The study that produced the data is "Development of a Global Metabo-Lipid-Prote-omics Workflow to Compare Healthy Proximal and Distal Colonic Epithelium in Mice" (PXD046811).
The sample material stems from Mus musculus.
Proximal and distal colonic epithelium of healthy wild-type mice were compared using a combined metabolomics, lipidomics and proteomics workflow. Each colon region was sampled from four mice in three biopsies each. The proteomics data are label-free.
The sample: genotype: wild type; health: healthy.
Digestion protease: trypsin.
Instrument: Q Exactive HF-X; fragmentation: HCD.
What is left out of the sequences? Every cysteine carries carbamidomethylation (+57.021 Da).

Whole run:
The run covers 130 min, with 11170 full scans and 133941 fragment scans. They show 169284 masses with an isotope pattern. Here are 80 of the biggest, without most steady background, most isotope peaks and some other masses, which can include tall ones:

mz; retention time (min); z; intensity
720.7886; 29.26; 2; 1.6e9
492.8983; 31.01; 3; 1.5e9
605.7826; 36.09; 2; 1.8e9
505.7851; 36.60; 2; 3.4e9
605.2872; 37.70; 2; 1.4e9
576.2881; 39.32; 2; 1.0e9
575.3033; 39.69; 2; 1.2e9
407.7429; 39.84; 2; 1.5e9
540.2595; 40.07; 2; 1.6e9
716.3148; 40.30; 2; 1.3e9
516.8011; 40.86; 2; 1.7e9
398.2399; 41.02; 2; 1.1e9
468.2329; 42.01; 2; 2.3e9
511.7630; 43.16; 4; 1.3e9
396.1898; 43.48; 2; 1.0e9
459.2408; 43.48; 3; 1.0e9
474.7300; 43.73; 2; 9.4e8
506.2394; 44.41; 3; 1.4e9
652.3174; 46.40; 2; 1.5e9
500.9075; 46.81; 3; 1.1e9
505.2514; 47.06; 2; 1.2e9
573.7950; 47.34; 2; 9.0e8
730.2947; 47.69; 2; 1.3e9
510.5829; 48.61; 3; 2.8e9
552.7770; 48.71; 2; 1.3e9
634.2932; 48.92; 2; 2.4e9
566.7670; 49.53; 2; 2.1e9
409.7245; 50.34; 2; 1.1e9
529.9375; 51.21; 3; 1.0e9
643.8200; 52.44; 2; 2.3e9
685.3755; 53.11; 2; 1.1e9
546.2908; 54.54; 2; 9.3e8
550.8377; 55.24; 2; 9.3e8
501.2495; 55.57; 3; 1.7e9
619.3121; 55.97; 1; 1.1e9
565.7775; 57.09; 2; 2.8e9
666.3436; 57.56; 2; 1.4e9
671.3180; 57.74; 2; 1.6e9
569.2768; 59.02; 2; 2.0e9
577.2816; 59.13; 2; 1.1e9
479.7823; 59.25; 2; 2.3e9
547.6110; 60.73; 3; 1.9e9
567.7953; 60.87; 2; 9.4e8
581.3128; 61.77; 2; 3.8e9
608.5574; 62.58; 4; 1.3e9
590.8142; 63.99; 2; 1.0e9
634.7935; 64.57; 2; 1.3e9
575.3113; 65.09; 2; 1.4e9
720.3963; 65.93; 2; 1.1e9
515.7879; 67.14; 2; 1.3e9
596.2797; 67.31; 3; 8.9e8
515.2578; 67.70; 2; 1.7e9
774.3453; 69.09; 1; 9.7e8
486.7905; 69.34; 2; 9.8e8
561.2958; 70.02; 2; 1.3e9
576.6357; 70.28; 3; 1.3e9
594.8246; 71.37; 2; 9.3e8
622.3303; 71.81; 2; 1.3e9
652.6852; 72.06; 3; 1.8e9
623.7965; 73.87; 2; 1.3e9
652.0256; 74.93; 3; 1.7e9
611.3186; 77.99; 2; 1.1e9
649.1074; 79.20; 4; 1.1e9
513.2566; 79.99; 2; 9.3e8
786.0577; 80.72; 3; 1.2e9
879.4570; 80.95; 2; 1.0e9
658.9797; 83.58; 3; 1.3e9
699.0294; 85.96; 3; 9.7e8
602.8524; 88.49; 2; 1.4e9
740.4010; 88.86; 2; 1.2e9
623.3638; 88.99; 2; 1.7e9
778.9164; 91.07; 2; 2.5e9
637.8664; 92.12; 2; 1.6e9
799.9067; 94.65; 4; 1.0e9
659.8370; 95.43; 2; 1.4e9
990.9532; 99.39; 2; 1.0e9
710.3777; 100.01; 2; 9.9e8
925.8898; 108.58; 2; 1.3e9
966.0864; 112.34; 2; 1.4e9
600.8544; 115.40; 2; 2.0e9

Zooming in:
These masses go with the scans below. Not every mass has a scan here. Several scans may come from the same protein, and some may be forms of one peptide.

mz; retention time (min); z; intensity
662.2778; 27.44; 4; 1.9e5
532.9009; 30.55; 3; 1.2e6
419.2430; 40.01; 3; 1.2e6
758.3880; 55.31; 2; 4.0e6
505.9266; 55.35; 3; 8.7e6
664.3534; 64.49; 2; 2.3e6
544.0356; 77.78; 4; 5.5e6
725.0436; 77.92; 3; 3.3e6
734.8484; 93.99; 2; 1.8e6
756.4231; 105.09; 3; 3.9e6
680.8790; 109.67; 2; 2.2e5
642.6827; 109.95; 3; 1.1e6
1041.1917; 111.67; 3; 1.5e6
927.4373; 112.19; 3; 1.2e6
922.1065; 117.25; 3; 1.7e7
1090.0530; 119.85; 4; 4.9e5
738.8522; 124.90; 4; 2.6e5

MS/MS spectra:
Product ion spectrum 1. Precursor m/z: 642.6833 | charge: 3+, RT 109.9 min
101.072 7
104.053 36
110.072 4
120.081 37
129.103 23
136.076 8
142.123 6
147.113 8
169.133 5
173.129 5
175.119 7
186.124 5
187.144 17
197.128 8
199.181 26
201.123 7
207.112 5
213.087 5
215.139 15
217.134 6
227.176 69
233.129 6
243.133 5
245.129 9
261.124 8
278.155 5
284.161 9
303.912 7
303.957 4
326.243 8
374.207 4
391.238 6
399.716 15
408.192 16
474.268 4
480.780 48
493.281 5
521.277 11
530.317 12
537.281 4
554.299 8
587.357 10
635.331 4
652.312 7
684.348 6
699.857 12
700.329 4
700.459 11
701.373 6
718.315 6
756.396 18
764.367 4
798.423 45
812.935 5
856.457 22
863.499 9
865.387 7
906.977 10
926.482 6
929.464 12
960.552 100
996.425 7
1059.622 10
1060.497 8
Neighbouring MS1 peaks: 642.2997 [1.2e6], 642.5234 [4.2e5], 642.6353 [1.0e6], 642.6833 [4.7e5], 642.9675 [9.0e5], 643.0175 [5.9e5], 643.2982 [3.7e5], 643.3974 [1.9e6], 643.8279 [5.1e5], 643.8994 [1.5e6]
Leading candidate: LTSLLEETLNKFNFTR, 99%
Source protein: Nuclear receptor-binding protein (Nrbp1, Q99J45)
Matched peaks:
ion	m/z
imm(F)	120.081
y1	175.119
a2	187.144
b2-H2O	197.128
b2	215.139
b3-H2O	284.161
y4	537.281
y10²⁺	635.331
y5	684.348
y11²⁺	699.857
y12²⁺	756.396
y13²⁺	812.935
y14²⁺	856.457
y15²⁺	906.977
y7	926.482
Likely co-fragmented peptide: GKDAMQSFMMPFYLMK (3+), giving y1 147.113, b2 186.124, y2 278.155, y3 391.238, y4 554.299, y5 701.373, b7 718.315, y6 798.423, b8 865.387, y7 929.464, b9 996.425, y8 1060.497

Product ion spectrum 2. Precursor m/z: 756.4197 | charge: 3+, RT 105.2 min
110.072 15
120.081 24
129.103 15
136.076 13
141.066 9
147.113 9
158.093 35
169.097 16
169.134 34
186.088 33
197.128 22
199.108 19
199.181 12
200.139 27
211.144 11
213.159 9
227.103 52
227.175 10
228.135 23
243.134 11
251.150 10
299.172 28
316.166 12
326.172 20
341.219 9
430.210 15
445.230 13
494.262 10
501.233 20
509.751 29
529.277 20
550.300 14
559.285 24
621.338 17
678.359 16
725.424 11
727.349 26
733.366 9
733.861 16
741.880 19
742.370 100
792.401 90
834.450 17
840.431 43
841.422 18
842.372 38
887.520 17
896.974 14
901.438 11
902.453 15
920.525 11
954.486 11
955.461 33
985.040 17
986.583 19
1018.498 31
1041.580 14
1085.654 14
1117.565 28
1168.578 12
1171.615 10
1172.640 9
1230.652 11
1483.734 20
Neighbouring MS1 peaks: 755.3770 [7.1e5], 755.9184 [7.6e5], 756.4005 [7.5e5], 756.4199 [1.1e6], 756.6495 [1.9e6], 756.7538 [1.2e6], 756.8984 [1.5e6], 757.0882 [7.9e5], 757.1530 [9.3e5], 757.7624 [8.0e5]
Leading candidate: NALEVYQHQVVVANILESIK, 90%
Source protein: Phosphopantothenate--cysteine ligase (Ppcs, Q8VDG5)
Matched peaks:
ion	m/z
imm(H)	110.072
y1-H2O	129.103
imm(Y)	136.076
y1	147.113
a2	158.093
b2	186.088
b3	299.172
internal NIL	341.219
y13²⁺	725.424
y8	887.520
y16²⁺	920.525
b8	955.461
y17²⁺	985.040
y9	986.583
y18²⁺	1041.580
y10	1085.654

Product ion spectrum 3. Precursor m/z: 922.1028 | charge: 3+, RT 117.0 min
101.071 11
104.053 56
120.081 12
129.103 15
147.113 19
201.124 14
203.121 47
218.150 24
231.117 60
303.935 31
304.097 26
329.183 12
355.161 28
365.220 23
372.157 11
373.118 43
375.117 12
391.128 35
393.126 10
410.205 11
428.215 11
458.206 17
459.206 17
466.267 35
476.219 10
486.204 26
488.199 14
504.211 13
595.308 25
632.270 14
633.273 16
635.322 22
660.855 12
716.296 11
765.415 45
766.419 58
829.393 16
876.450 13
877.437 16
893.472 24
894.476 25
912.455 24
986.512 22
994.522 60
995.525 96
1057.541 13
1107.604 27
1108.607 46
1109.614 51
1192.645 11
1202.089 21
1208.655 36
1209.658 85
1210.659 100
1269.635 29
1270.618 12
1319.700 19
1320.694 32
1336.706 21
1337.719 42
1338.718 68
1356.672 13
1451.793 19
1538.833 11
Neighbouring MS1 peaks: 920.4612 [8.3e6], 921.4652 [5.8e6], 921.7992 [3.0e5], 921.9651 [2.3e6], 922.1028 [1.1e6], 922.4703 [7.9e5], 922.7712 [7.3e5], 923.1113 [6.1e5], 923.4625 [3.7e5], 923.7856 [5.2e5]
Leading candidate: MVMPSWFDLMGLSPDAPEDEAGIKK, 90%
Source protein: Acyl-protein thioesterase 2 (Lypla2, Q9WTL7)
Matched peaks:
ion	m/z
imm(M)	104.053
imm(F)	120.081
y1-H2O	129.103
y1	147.113
a2	203.121
b2	231.117
b4	459.206
y12²⁺	635.322
y16²⁺	829.393
y17-NH3²⁺	877.437
y9	986.512
y10	1057.541
y22²⁺	1202.089
y12	1269.635
y13	1356.672

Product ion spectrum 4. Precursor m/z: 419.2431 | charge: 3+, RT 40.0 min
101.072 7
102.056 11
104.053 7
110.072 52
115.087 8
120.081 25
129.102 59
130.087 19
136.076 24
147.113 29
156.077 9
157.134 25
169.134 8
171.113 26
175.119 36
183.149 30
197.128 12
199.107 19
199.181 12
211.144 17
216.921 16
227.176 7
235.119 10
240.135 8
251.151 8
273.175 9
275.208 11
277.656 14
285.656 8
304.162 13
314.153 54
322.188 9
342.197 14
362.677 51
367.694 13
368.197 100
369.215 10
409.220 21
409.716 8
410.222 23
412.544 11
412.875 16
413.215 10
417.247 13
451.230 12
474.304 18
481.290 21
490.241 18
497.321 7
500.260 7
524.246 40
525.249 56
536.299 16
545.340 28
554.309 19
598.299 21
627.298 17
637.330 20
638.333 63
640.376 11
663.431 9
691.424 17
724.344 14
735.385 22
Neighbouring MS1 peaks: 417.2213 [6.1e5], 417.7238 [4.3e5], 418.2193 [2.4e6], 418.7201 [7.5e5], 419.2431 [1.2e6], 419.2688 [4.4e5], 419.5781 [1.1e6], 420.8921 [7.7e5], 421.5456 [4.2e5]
Leading candidate: AIHEFLAAQKK, 99%
Source protein: Biorientation of chromosomes in cell division protein 1 (Bod1, Q5SQY2)
Matched peaks:
ion	m/z
imm(Q)	101.072
imm(E)	102.056
imm(H)	110.072
imm(F)	120.081
y1-H2O	129.102
y1-NH3	130.087
y1	147.113
a2	157.134
y5²⁺	273.175
y2	275.208
b3	322.188
b4	451.230
y4	474.304
y9²⁺	536.299
y5	545.340
b5	598.299

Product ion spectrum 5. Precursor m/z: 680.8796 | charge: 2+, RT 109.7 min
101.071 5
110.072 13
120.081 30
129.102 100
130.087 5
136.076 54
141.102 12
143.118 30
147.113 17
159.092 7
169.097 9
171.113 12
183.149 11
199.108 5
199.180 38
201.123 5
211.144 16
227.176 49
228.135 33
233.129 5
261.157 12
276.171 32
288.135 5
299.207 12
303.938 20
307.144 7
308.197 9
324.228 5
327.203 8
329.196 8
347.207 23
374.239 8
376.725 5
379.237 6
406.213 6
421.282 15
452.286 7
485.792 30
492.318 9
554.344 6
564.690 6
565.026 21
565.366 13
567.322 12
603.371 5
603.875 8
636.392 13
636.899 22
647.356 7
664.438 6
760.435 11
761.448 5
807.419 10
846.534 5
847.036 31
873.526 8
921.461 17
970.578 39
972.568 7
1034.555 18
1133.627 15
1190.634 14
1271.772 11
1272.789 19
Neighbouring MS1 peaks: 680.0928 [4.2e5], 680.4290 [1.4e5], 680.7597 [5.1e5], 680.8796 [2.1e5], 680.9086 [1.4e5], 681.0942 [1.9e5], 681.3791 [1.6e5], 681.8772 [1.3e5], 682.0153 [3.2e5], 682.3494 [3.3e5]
Leading candidate: AVGVLNFLEEAAK, 99%
Source protein: tRNA pseudouridine synthase-like 1 (Pusl1, A2ADA5)
Matched peaks:
ion	m/z
imm(F)	120.081
y1-H2O	129.102
y1-NH3	130.087
a2	143.118
y1	147.113
b2	171.113
y2-NH3	201.123
b3	228.135
a4	299.207
b4	327.203
y10²⁺	567.322
y7	807.419
y8	921.461
y9	1034.555
y10	1133.627
y11	1190.634

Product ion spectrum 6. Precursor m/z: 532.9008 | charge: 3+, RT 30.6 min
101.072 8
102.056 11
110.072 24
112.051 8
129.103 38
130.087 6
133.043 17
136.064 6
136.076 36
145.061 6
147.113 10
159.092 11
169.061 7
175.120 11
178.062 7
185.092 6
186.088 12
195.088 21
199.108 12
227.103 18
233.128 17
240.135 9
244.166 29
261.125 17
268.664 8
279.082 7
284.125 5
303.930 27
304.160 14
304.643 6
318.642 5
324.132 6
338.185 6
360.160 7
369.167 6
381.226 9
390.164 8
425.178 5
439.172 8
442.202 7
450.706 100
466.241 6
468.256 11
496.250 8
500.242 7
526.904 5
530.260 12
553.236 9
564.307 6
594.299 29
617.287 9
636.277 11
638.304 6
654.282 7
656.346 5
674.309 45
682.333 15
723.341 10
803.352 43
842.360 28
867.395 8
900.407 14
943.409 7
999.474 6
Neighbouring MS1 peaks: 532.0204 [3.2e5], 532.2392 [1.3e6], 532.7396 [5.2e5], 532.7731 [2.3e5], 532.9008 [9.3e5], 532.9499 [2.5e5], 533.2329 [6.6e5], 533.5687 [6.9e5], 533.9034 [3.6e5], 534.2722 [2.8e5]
Leading candidate: GHETQTTCWDHPK, 99%
Source protein: a variant or close relative of Dystrophin (Dmd, P11531)
Matched peaks:
ion	m/z
imm(Q)	101.072
imm(E)	102.056
imm(H)	110.072
y1-H2O	129.103
y1-NH3	130.087
imm(C(cam))	133.043
y1	147.113
imm(W)	159.092
b2	195.088
y2	244.166
b6-H2O²⁺	318.642
b3	324.132
b7-H2O²⁺	369.167
y3	381.226
b4	425.178
internal WDH	439.172
y4	496.250
prec-H2O³⁺	526.904
b5	553.236
b6-H2O	636.277
b6	654.282
y5	682.333
y6	842.360
y7	943.409
Likely co-fragmented peptide: YPEGSPEER (2+), giving y1 175.120, b2 261.125, y2 304.160, b3 390.164, y4 530.260, y5 617.287, y6 674.309, y7 803.352, y8 900.407

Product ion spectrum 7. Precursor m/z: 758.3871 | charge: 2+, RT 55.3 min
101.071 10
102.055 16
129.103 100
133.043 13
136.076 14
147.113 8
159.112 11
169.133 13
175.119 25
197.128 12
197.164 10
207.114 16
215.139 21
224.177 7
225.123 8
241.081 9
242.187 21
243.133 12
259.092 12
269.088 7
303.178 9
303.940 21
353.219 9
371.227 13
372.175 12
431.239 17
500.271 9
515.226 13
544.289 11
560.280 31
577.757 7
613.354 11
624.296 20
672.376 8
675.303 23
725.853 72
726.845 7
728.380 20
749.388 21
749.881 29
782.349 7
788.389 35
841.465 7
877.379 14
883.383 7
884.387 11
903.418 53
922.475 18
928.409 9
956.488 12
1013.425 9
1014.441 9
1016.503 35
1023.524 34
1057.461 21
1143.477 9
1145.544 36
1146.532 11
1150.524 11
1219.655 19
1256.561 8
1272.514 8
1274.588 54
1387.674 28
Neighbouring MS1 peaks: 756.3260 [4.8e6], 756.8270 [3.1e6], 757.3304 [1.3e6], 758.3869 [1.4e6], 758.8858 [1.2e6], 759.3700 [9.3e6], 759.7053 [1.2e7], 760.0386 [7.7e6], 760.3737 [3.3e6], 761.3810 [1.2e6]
Leading candidate: KLEELDLDEQQR, 99%
Source protein: Dual specificity mitogen-activated protein kinase kinase 2 (Map2k2, Q63932)
Matched peaks:
ion	m/z
imm(Q)	101.071
imm(E)	102.055
y1	175.119
internal LE-CO	215.139
b2-H2O	224.177
internal LE-H2O	225.123
internal EE-H2O	241.081
b2	242.187
internal LE	243.133
internal EE	259.092
y2	303.178
b3-H2O	353.219
b3	371.227
internal LEE	372.175
y3	431.239
b4	500.271
y4	560.280
b5	613.354
y5	675.303
b6	728.380
prec-H2O²⁺	749.388
prec-NH3²⁺	749.881
y6	788.389
b7	841.465
y7	903.418
b8	956.488
y8	1016.503
y9	1145.544
y10-H2O	1256.561
y10	1274.588
y11	1387.674
Likely co-fragmented peptide: VYHDPSTQEPVTYSQLQQR (3+), giving b4 515.226, y5 672.376, y7 922.475, y8 1023.524, b9 1057.461

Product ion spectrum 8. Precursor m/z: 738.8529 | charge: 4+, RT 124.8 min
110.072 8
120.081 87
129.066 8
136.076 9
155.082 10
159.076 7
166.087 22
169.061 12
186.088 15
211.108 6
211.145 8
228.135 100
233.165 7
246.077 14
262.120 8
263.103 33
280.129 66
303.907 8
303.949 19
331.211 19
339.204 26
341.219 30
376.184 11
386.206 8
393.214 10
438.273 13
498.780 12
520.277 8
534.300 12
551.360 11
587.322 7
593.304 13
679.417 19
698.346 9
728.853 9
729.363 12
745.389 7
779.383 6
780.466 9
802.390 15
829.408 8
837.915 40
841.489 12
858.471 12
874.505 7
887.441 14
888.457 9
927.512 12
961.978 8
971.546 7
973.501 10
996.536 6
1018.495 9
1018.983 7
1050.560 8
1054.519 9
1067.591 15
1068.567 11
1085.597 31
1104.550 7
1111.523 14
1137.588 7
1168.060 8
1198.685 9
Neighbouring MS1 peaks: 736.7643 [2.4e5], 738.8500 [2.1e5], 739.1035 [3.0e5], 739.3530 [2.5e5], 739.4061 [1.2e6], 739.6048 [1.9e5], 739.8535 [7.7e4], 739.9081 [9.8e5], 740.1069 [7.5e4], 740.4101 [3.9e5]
Leading candidate: GQGPMFLDADFVAFTNHFNHIFDGVR, 90%
Source protein: Dystrophin (Dmd, P11531)
Matched peaks:
ion	m/z
imm(H)	110.072
imm(F)	120.081
b2-NH3	169.061
b2	186.088
y3	331.211
internal FLD	376.184
y5	593.304
y12²⁺	728.853
y13²⁺	802.390
y14-NH3²⁺	829.408
y14²⁺	837.915
y15²⁺	887.441
y17²⁺	1018.495
y9	1104.550
y19²⁺	1111.523
y20²⁺	1168.060

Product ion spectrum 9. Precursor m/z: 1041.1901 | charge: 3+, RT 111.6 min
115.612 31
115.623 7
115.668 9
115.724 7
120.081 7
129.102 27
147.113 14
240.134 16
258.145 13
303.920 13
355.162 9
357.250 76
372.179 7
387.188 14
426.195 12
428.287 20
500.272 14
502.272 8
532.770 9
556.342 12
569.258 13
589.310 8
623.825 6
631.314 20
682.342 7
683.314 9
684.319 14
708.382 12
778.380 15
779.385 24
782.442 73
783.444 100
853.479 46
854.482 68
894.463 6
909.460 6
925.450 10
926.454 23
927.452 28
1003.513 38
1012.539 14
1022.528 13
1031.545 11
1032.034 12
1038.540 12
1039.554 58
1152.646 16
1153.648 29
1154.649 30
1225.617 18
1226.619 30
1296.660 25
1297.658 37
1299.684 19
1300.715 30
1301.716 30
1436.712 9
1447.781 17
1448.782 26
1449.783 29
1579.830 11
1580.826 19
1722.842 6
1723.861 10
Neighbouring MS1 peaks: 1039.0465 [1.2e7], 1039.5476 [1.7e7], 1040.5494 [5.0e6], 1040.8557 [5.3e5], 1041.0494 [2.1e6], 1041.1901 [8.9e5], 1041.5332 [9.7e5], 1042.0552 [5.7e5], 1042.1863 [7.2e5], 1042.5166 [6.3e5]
Leading candidate: ALHWVTPQMLCVPVNEEIPEVSDMVVK selected as M+1, 50% / ALHWVTPQMLCVPVN[Deamidated]EEIPEVSDMVVK, 10% / anything else, 40%
Source protein: Rab5 GDP/GTP exchange factor (Rabgef1, Q9JM13), if the peptide is right
Matched peaks for the leading candidate:
ion	m/z
y1-H2O	129.102
y1	147.113
b9²⁺	532.770
b10²⁺	589.310
b6	708.382
y9	1003.513
b12	1436.712

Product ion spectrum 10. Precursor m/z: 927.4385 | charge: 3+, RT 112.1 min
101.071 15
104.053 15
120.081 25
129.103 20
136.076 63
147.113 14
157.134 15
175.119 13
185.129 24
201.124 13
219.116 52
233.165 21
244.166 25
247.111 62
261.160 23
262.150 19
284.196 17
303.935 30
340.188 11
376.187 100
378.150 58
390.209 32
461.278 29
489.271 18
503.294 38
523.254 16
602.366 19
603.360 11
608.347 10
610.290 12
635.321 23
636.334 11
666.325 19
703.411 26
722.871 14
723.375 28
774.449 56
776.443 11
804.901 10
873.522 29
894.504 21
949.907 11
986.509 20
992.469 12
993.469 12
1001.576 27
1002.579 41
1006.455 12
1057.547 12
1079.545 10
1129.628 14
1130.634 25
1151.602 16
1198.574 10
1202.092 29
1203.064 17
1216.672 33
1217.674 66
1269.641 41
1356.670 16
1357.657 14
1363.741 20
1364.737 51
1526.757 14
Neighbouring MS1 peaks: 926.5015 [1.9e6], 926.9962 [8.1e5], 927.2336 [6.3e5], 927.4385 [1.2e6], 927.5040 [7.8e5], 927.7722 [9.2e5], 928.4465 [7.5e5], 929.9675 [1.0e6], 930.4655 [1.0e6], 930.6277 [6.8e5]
Compared with scan 3, this peptide measures about 16.01 Da heavier. Recurring here: that scan's y1, y9, y10, y12, y12²⁺, y13 and y22²⁺.
Leading candidate: M[Oxidation]VMPSWFDLMGLSPDAPEDEAGIKK, 85% / anything else, 15%
Source protein: Acyl-protein thioesterase 2 (Lypla2, Q9WTL7)
Matched peaks:
ion	m/z
imm(M)	104.053
imm(F)	120.081
y1-H2O	129.103
y1	147.113
a2	219.116
b2	247.111
internal FDL	376.187
b3	378.150
y12²⁺	635.321
y9	986.509
y10	1057.547
y22²⁺	1202.092
y12	1269.641
y13	1356.670
y15	1526.757

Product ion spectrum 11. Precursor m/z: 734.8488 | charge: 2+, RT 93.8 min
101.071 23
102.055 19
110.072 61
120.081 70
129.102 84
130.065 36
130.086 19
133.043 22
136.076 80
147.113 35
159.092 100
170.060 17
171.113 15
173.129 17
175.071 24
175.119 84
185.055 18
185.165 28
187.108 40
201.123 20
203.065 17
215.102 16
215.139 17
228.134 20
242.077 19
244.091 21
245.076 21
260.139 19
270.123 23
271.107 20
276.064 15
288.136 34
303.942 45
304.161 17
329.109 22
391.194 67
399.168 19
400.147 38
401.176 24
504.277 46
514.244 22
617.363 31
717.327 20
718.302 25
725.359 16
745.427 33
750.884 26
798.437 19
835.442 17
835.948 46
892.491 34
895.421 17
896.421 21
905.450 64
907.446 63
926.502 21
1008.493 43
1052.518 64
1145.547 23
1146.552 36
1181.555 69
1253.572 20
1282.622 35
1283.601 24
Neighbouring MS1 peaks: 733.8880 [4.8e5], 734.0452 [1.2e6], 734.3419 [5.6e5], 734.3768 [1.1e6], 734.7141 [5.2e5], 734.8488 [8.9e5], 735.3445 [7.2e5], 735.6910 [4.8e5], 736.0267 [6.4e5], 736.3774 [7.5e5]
Leading candidate: WTEFCQLLSER, 99%
Source protein: Dystrophin (Dmd, P11531)
Matched peaks:
ion	m/z
imm(Q)	101.071
imm(E)	102.055
imm(F)	120.081
imm(C(cam))	133.043
imm(W)	159.092
y1	175.119
a2	260.139
b2-H2O	270.123
b2	288.136
y2	304.161
y3	391.194
b3-H2O	399.168
y4	504.277
y5	617.363
y6	745.427
y7	905.450
y8	1052.518
y9	1181.555
y10	1282.622

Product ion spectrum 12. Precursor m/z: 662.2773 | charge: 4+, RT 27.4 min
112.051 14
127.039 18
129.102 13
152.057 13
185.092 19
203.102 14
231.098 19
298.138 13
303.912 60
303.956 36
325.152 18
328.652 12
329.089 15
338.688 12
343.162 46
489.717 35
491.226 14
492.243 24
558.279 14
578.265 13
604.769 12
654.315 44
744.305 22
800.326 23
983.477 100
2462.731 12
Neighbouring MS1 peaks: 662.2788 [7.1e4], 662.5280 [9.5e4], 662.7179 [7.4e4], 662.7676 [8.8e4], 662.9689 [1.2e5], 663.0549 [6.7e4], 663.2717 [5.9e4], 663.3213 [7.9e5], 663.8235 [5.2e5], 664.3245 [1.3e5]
Leading candidate: TEDEGKVQHN[Deamidated]GNCQPNEESPCSK selected as M+1, 40% / TEDEGKVQHNGN[Deamidated]CQPNEESPCSK selected as M+1, 10% / TEDEGKVQHNGNCQPN[Deamidated]EESPCSK selected as M+1, 5% / anything else, 45%
Source protein: Isoform 2 of Splicing regulatory glutamine/lysine-rich protein 1 (Srek1, Q8BZX4-2) (or a close relative), if the peptide is right
Matched peaks for the leading candidate:
ion	m/z
y1-H2O	129.102
a2	203.102
b2	231.098
y4	491.226
y5	578.265

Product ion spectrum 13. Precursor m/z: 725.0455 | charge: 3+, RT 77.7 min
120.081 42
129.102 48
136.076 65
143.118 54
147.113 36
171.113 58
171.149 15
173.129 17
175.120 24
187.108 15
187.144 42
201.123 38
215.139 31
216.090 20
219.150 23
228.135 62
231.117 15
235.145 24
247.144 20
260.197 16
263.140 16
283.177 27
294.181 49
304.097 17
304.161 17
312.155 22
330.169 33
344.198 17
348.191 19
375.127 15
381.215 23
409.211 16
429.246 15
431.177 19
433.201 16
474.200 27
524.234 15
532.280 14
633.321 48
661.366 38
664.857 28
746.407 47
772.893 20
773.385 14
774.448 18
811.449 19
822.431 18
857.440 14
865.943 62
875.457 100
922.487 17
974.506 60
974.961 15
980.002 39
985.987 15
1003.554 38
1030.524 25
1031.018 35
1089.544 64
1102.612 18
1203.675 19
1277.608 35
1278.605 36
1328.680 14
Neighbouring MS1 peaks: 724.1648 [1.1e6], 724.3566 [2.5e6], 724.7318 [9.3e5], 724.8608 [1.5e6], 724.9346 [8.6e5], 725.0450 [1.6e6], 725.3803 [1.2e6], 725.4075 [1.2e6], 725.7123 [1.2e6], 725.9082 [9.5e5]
Leading candidate: LTDISVTDPEKYPHMLSVK, 99%
Source protein: U6 snRNA-associated Sm-like protein LSm2 (Lsm2, O35900)
Matched peaks:
ion	m/z
y1-H2O	129.102
imm(Y)	136.076
y1	147.113
a2	187.144
b2	215.139
b3-H2O	312.155
b3	330.169
y11²⁺	664.857
y13²⁺	772.893
y7	811.449
y14²⁺	822.431
y15²⁺	865.943
y16²⁺	922.487
y8	974.506
y17²⁺	980.002
y18²⁺	1030.524
y18²⁺+i	1031.018
y9	1102.612
Likely co-fragmented peptide: FVTVQTISGTGALR (2+), giving y1 175.120, b2 247.144, b3 348.191, y7 661.366, y8 774.448, y10 1003.554, y12 1203.675

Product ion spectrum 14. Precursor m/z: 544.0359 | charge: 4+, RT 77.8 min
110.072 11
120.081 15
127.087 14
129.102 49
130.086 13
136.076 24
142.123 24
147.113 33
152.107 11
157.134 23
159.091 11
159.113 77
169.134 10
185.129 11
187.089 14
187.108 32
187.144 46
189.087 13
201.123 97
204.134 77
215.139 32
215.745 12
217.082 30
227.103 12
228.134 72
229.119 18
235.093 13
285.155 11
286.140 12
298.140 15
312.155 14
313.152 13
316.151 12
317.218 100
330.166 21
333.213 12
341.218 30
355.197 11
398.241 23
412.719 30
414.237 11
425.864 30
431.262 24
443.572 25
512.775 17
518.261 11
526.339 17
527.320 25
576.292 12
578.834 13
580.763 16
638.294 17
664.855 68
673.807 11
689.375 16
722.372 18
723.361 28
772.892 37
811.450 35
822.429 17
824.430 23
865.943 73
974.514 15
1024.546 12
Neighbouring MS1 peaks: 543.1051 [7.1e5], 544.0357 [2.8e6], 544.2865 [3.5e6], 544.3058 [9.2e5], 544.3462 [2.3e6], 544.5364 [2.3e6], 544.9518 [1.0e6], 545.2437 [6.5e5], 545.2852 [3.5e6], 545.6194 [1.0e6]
Same neutral mass as scan 13, in a different charge state and at about the same time. Shared peaks include scan 13's b3, y1, y7, y8, y11²⁺, y13²⁺, y14²⁺ and y15²⁺.
Leading candidate: LTDISVTDPEKYPHMLSVK, 99%
Source protein: U6 snRNA-associated Sm-like protein LSm2 (Lsm2, O35900)
Matched peaks:
ion	m/z
imm(H)	110.072
y1-H2O	129.102
y1-NH3	130.086
imm(Y)	136.076
y1	147.113
a2	187.144
b2	215.139
internal DIS-H2O	298.140
b3-H2O	312.155
internal DIS	316.151
b3	330.166
y3	333.213
internal PEK	355.197
y11³⁺	443.572
internal PEKY	518.261
y11²⁺	664.855
y12²⁺	722.372
y13²⁺	772.892
y7	811.450
y14²⁺	822.429
y15²⁺	865.943
y8	974.514

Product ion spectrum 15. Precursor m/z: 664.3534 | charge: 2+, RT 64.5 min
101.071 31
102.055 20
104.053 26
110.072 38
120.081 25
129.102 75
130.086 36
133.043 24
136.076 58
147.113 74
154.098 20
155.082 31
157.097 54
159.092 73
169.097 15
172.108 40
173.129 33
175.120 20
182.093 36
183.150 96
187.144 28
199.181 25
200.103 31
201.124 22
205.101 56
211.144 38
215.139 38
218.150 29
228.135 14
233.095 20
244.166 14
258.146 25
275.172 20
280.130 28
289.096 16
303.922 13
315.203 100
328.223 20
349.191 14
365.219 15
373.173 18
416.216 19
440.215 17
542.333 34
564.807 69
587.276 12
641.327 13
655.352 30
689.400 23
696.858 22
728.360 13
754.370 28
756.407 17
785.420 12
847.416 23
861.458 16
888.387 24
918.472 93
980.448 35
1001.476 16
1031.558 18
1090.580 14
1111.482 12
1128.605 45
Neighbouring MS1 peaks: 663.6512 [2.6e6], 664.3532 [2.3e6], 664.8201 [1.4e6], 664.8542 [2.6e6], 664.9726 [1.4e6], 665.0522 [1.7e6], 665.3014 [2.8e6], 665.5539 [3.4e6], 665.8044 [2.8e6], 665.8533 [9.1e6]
Leading candidate: QAPIGGDFPAVQK, 99%
Source protein: Dystrophin (Dmd, P11531)
Matched peaks:
ion	m/z
a1	101.071
imm(F)	120.081
y1-H2O	129.102
y1-NH3	130.086
y1	147.113
a2	172.108
b2-H2O	182.093
b2	200.103
internal IGG	228.135
y2-NH3	258.146
y2	275.172
b3-NH3	280.130
internal PIGGD	440.215
y5	542.333
y11²⁺	564.807
prec-H2O²⁺	655.352
y6	689.400
y8	861.458
y9	918.472
y10	1031.558
y11	1128.605

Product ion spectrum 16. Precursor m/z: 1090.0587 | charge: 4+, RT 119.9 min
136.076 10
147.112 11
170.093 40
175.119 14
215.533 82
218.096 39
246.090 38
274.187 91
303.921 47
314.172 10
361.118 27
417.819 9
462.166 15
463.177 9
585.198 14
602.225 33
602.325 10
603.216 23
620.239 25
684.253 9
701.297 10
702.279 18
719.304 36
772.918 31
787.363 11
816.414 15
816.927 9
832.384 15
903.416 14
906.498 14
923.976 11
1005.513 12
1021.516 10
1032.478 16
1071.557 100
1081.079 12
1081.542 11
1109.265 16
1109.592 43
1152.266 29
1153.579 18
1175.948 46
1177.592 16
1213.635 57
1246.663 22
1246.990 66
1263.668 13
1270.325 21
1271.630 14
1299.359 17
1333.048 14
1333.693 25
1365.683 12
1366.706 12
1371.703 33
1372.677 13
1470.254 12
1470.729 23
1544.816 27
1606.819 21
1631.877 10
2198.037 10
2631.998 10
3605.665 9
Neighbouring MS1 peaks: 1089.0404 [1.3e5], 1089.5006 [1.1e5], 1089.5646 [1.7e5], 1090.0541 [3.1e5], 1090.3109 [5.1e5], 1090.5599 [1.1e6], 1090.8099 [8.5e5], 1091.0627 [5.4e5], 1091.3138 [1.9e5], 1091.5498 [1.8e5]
Leading candidate: NMDTSAVLAEIPAGPGREPVQTLYSQSPALELDKFLEDVR, 90%
Source protein: Nuclear receptor-binding protein (Nrbp1, Q99J45)
Matched peaks:
ion	m/z
imm(Y)	136.076
y1	175.119
a2	218.096
b2	246.090
y2	274.187
internal LAE	314.172
b3	361.118
b4	462.166
b6-H2O	602.225
b6-NH3	603.216
b6	620.239
b7-H2O	701.297
b7-NH3	702.279
b7	719.304
y13²⁺	772.918
b8	832.384
b9	903.416
y7	906.498
y16²⁺	923.976
y17²⁺	1005.513
y8	1021.516
b10	1032.478
y29³⁺	1071.557
y30³⁺	1109.265
y30³⁺+i	1109.592
y31³⁺	1152.266
y32³⁺	1175.948
y33³⁺	1213.635
y34³⁺	1246.663
y34³⁺+i	1246.990
y10	1263.668
y35³⁺	1270.325
y36³⁺	1299.359
y37³⁺	1333.048
y13	1544.816
y29²⁺	1606.819
y14	1631.877

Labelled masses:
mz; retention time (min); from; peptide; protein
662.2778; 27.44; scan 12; TEDEGKVQHN[Deamidated]GNCQPNEESPCSK selected as M+1 (only a guess); Srek1 (or a close relative), if the peptide is right
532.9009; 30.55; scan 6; GHETQTTCWDHPK; a variant or close relative of Dmd
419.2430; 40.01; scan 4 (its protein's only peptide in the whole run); AIHEFLAAQKK; Bod1 (rests on one peptide)
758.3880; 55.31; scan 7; KLEELDLDEQQR; Map2k2
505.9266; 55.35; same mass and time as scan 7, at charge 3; KLEELDLDEQQR; Map2k2
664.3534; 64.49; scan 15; QAPIGGDFPAVQK; Dmd
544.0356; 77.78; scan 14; LTDISVTDPEKYPHMLSVK; Lsm2
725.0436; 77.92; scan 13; LTDISVTDPEKYPHMLSVK; Lsm2
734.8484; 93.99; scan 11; WTEFCQLLSER; Dmd
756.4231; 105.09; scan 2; NALEVYQHQVVVANILESIK; Ppcs
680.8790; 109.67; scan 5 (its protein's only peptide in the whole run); AVGVLNFLEEAAK; Pusl1 (rests on one peptide)
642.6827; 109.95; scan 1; LTSLLEETLNKFNFTR; Nrbp1
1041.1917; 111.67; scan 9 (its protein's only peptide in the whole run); ALHWVTPQMLCVPVNEEIPEVSDMVVK selected as M+1 (only a guess); Rabgef1, if the peptide is right (rests on one peptide)
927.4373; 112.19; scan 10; M[Oxidation]VMPSWFDLMGLSPDAPEDEAGIKK; Lypla2
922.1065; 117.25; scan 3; MVMPSWFDLMGLSPDAPEDEAGIKK; Lypla2
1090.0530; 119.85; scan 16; NMDTSAVLAEIPAGPGREPVQTLYSQSPALELDKFLEDVR; Nrbp1
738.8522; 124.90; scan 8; GQGPMFLDADFVAFTNHFNHIFDGVR; Dmd

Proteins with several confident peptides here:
- Scans 1 and 16: 2 peptides of Nuclear receptor-binding protein (Nrbp1, Q99J45). These scans cover residues 359-398 and 507-522 of its 535 residues.
- Scans 6, 8, 11 and 15: 4 peptides of Dystrophin (Dmd, P11531) or of its close relatives.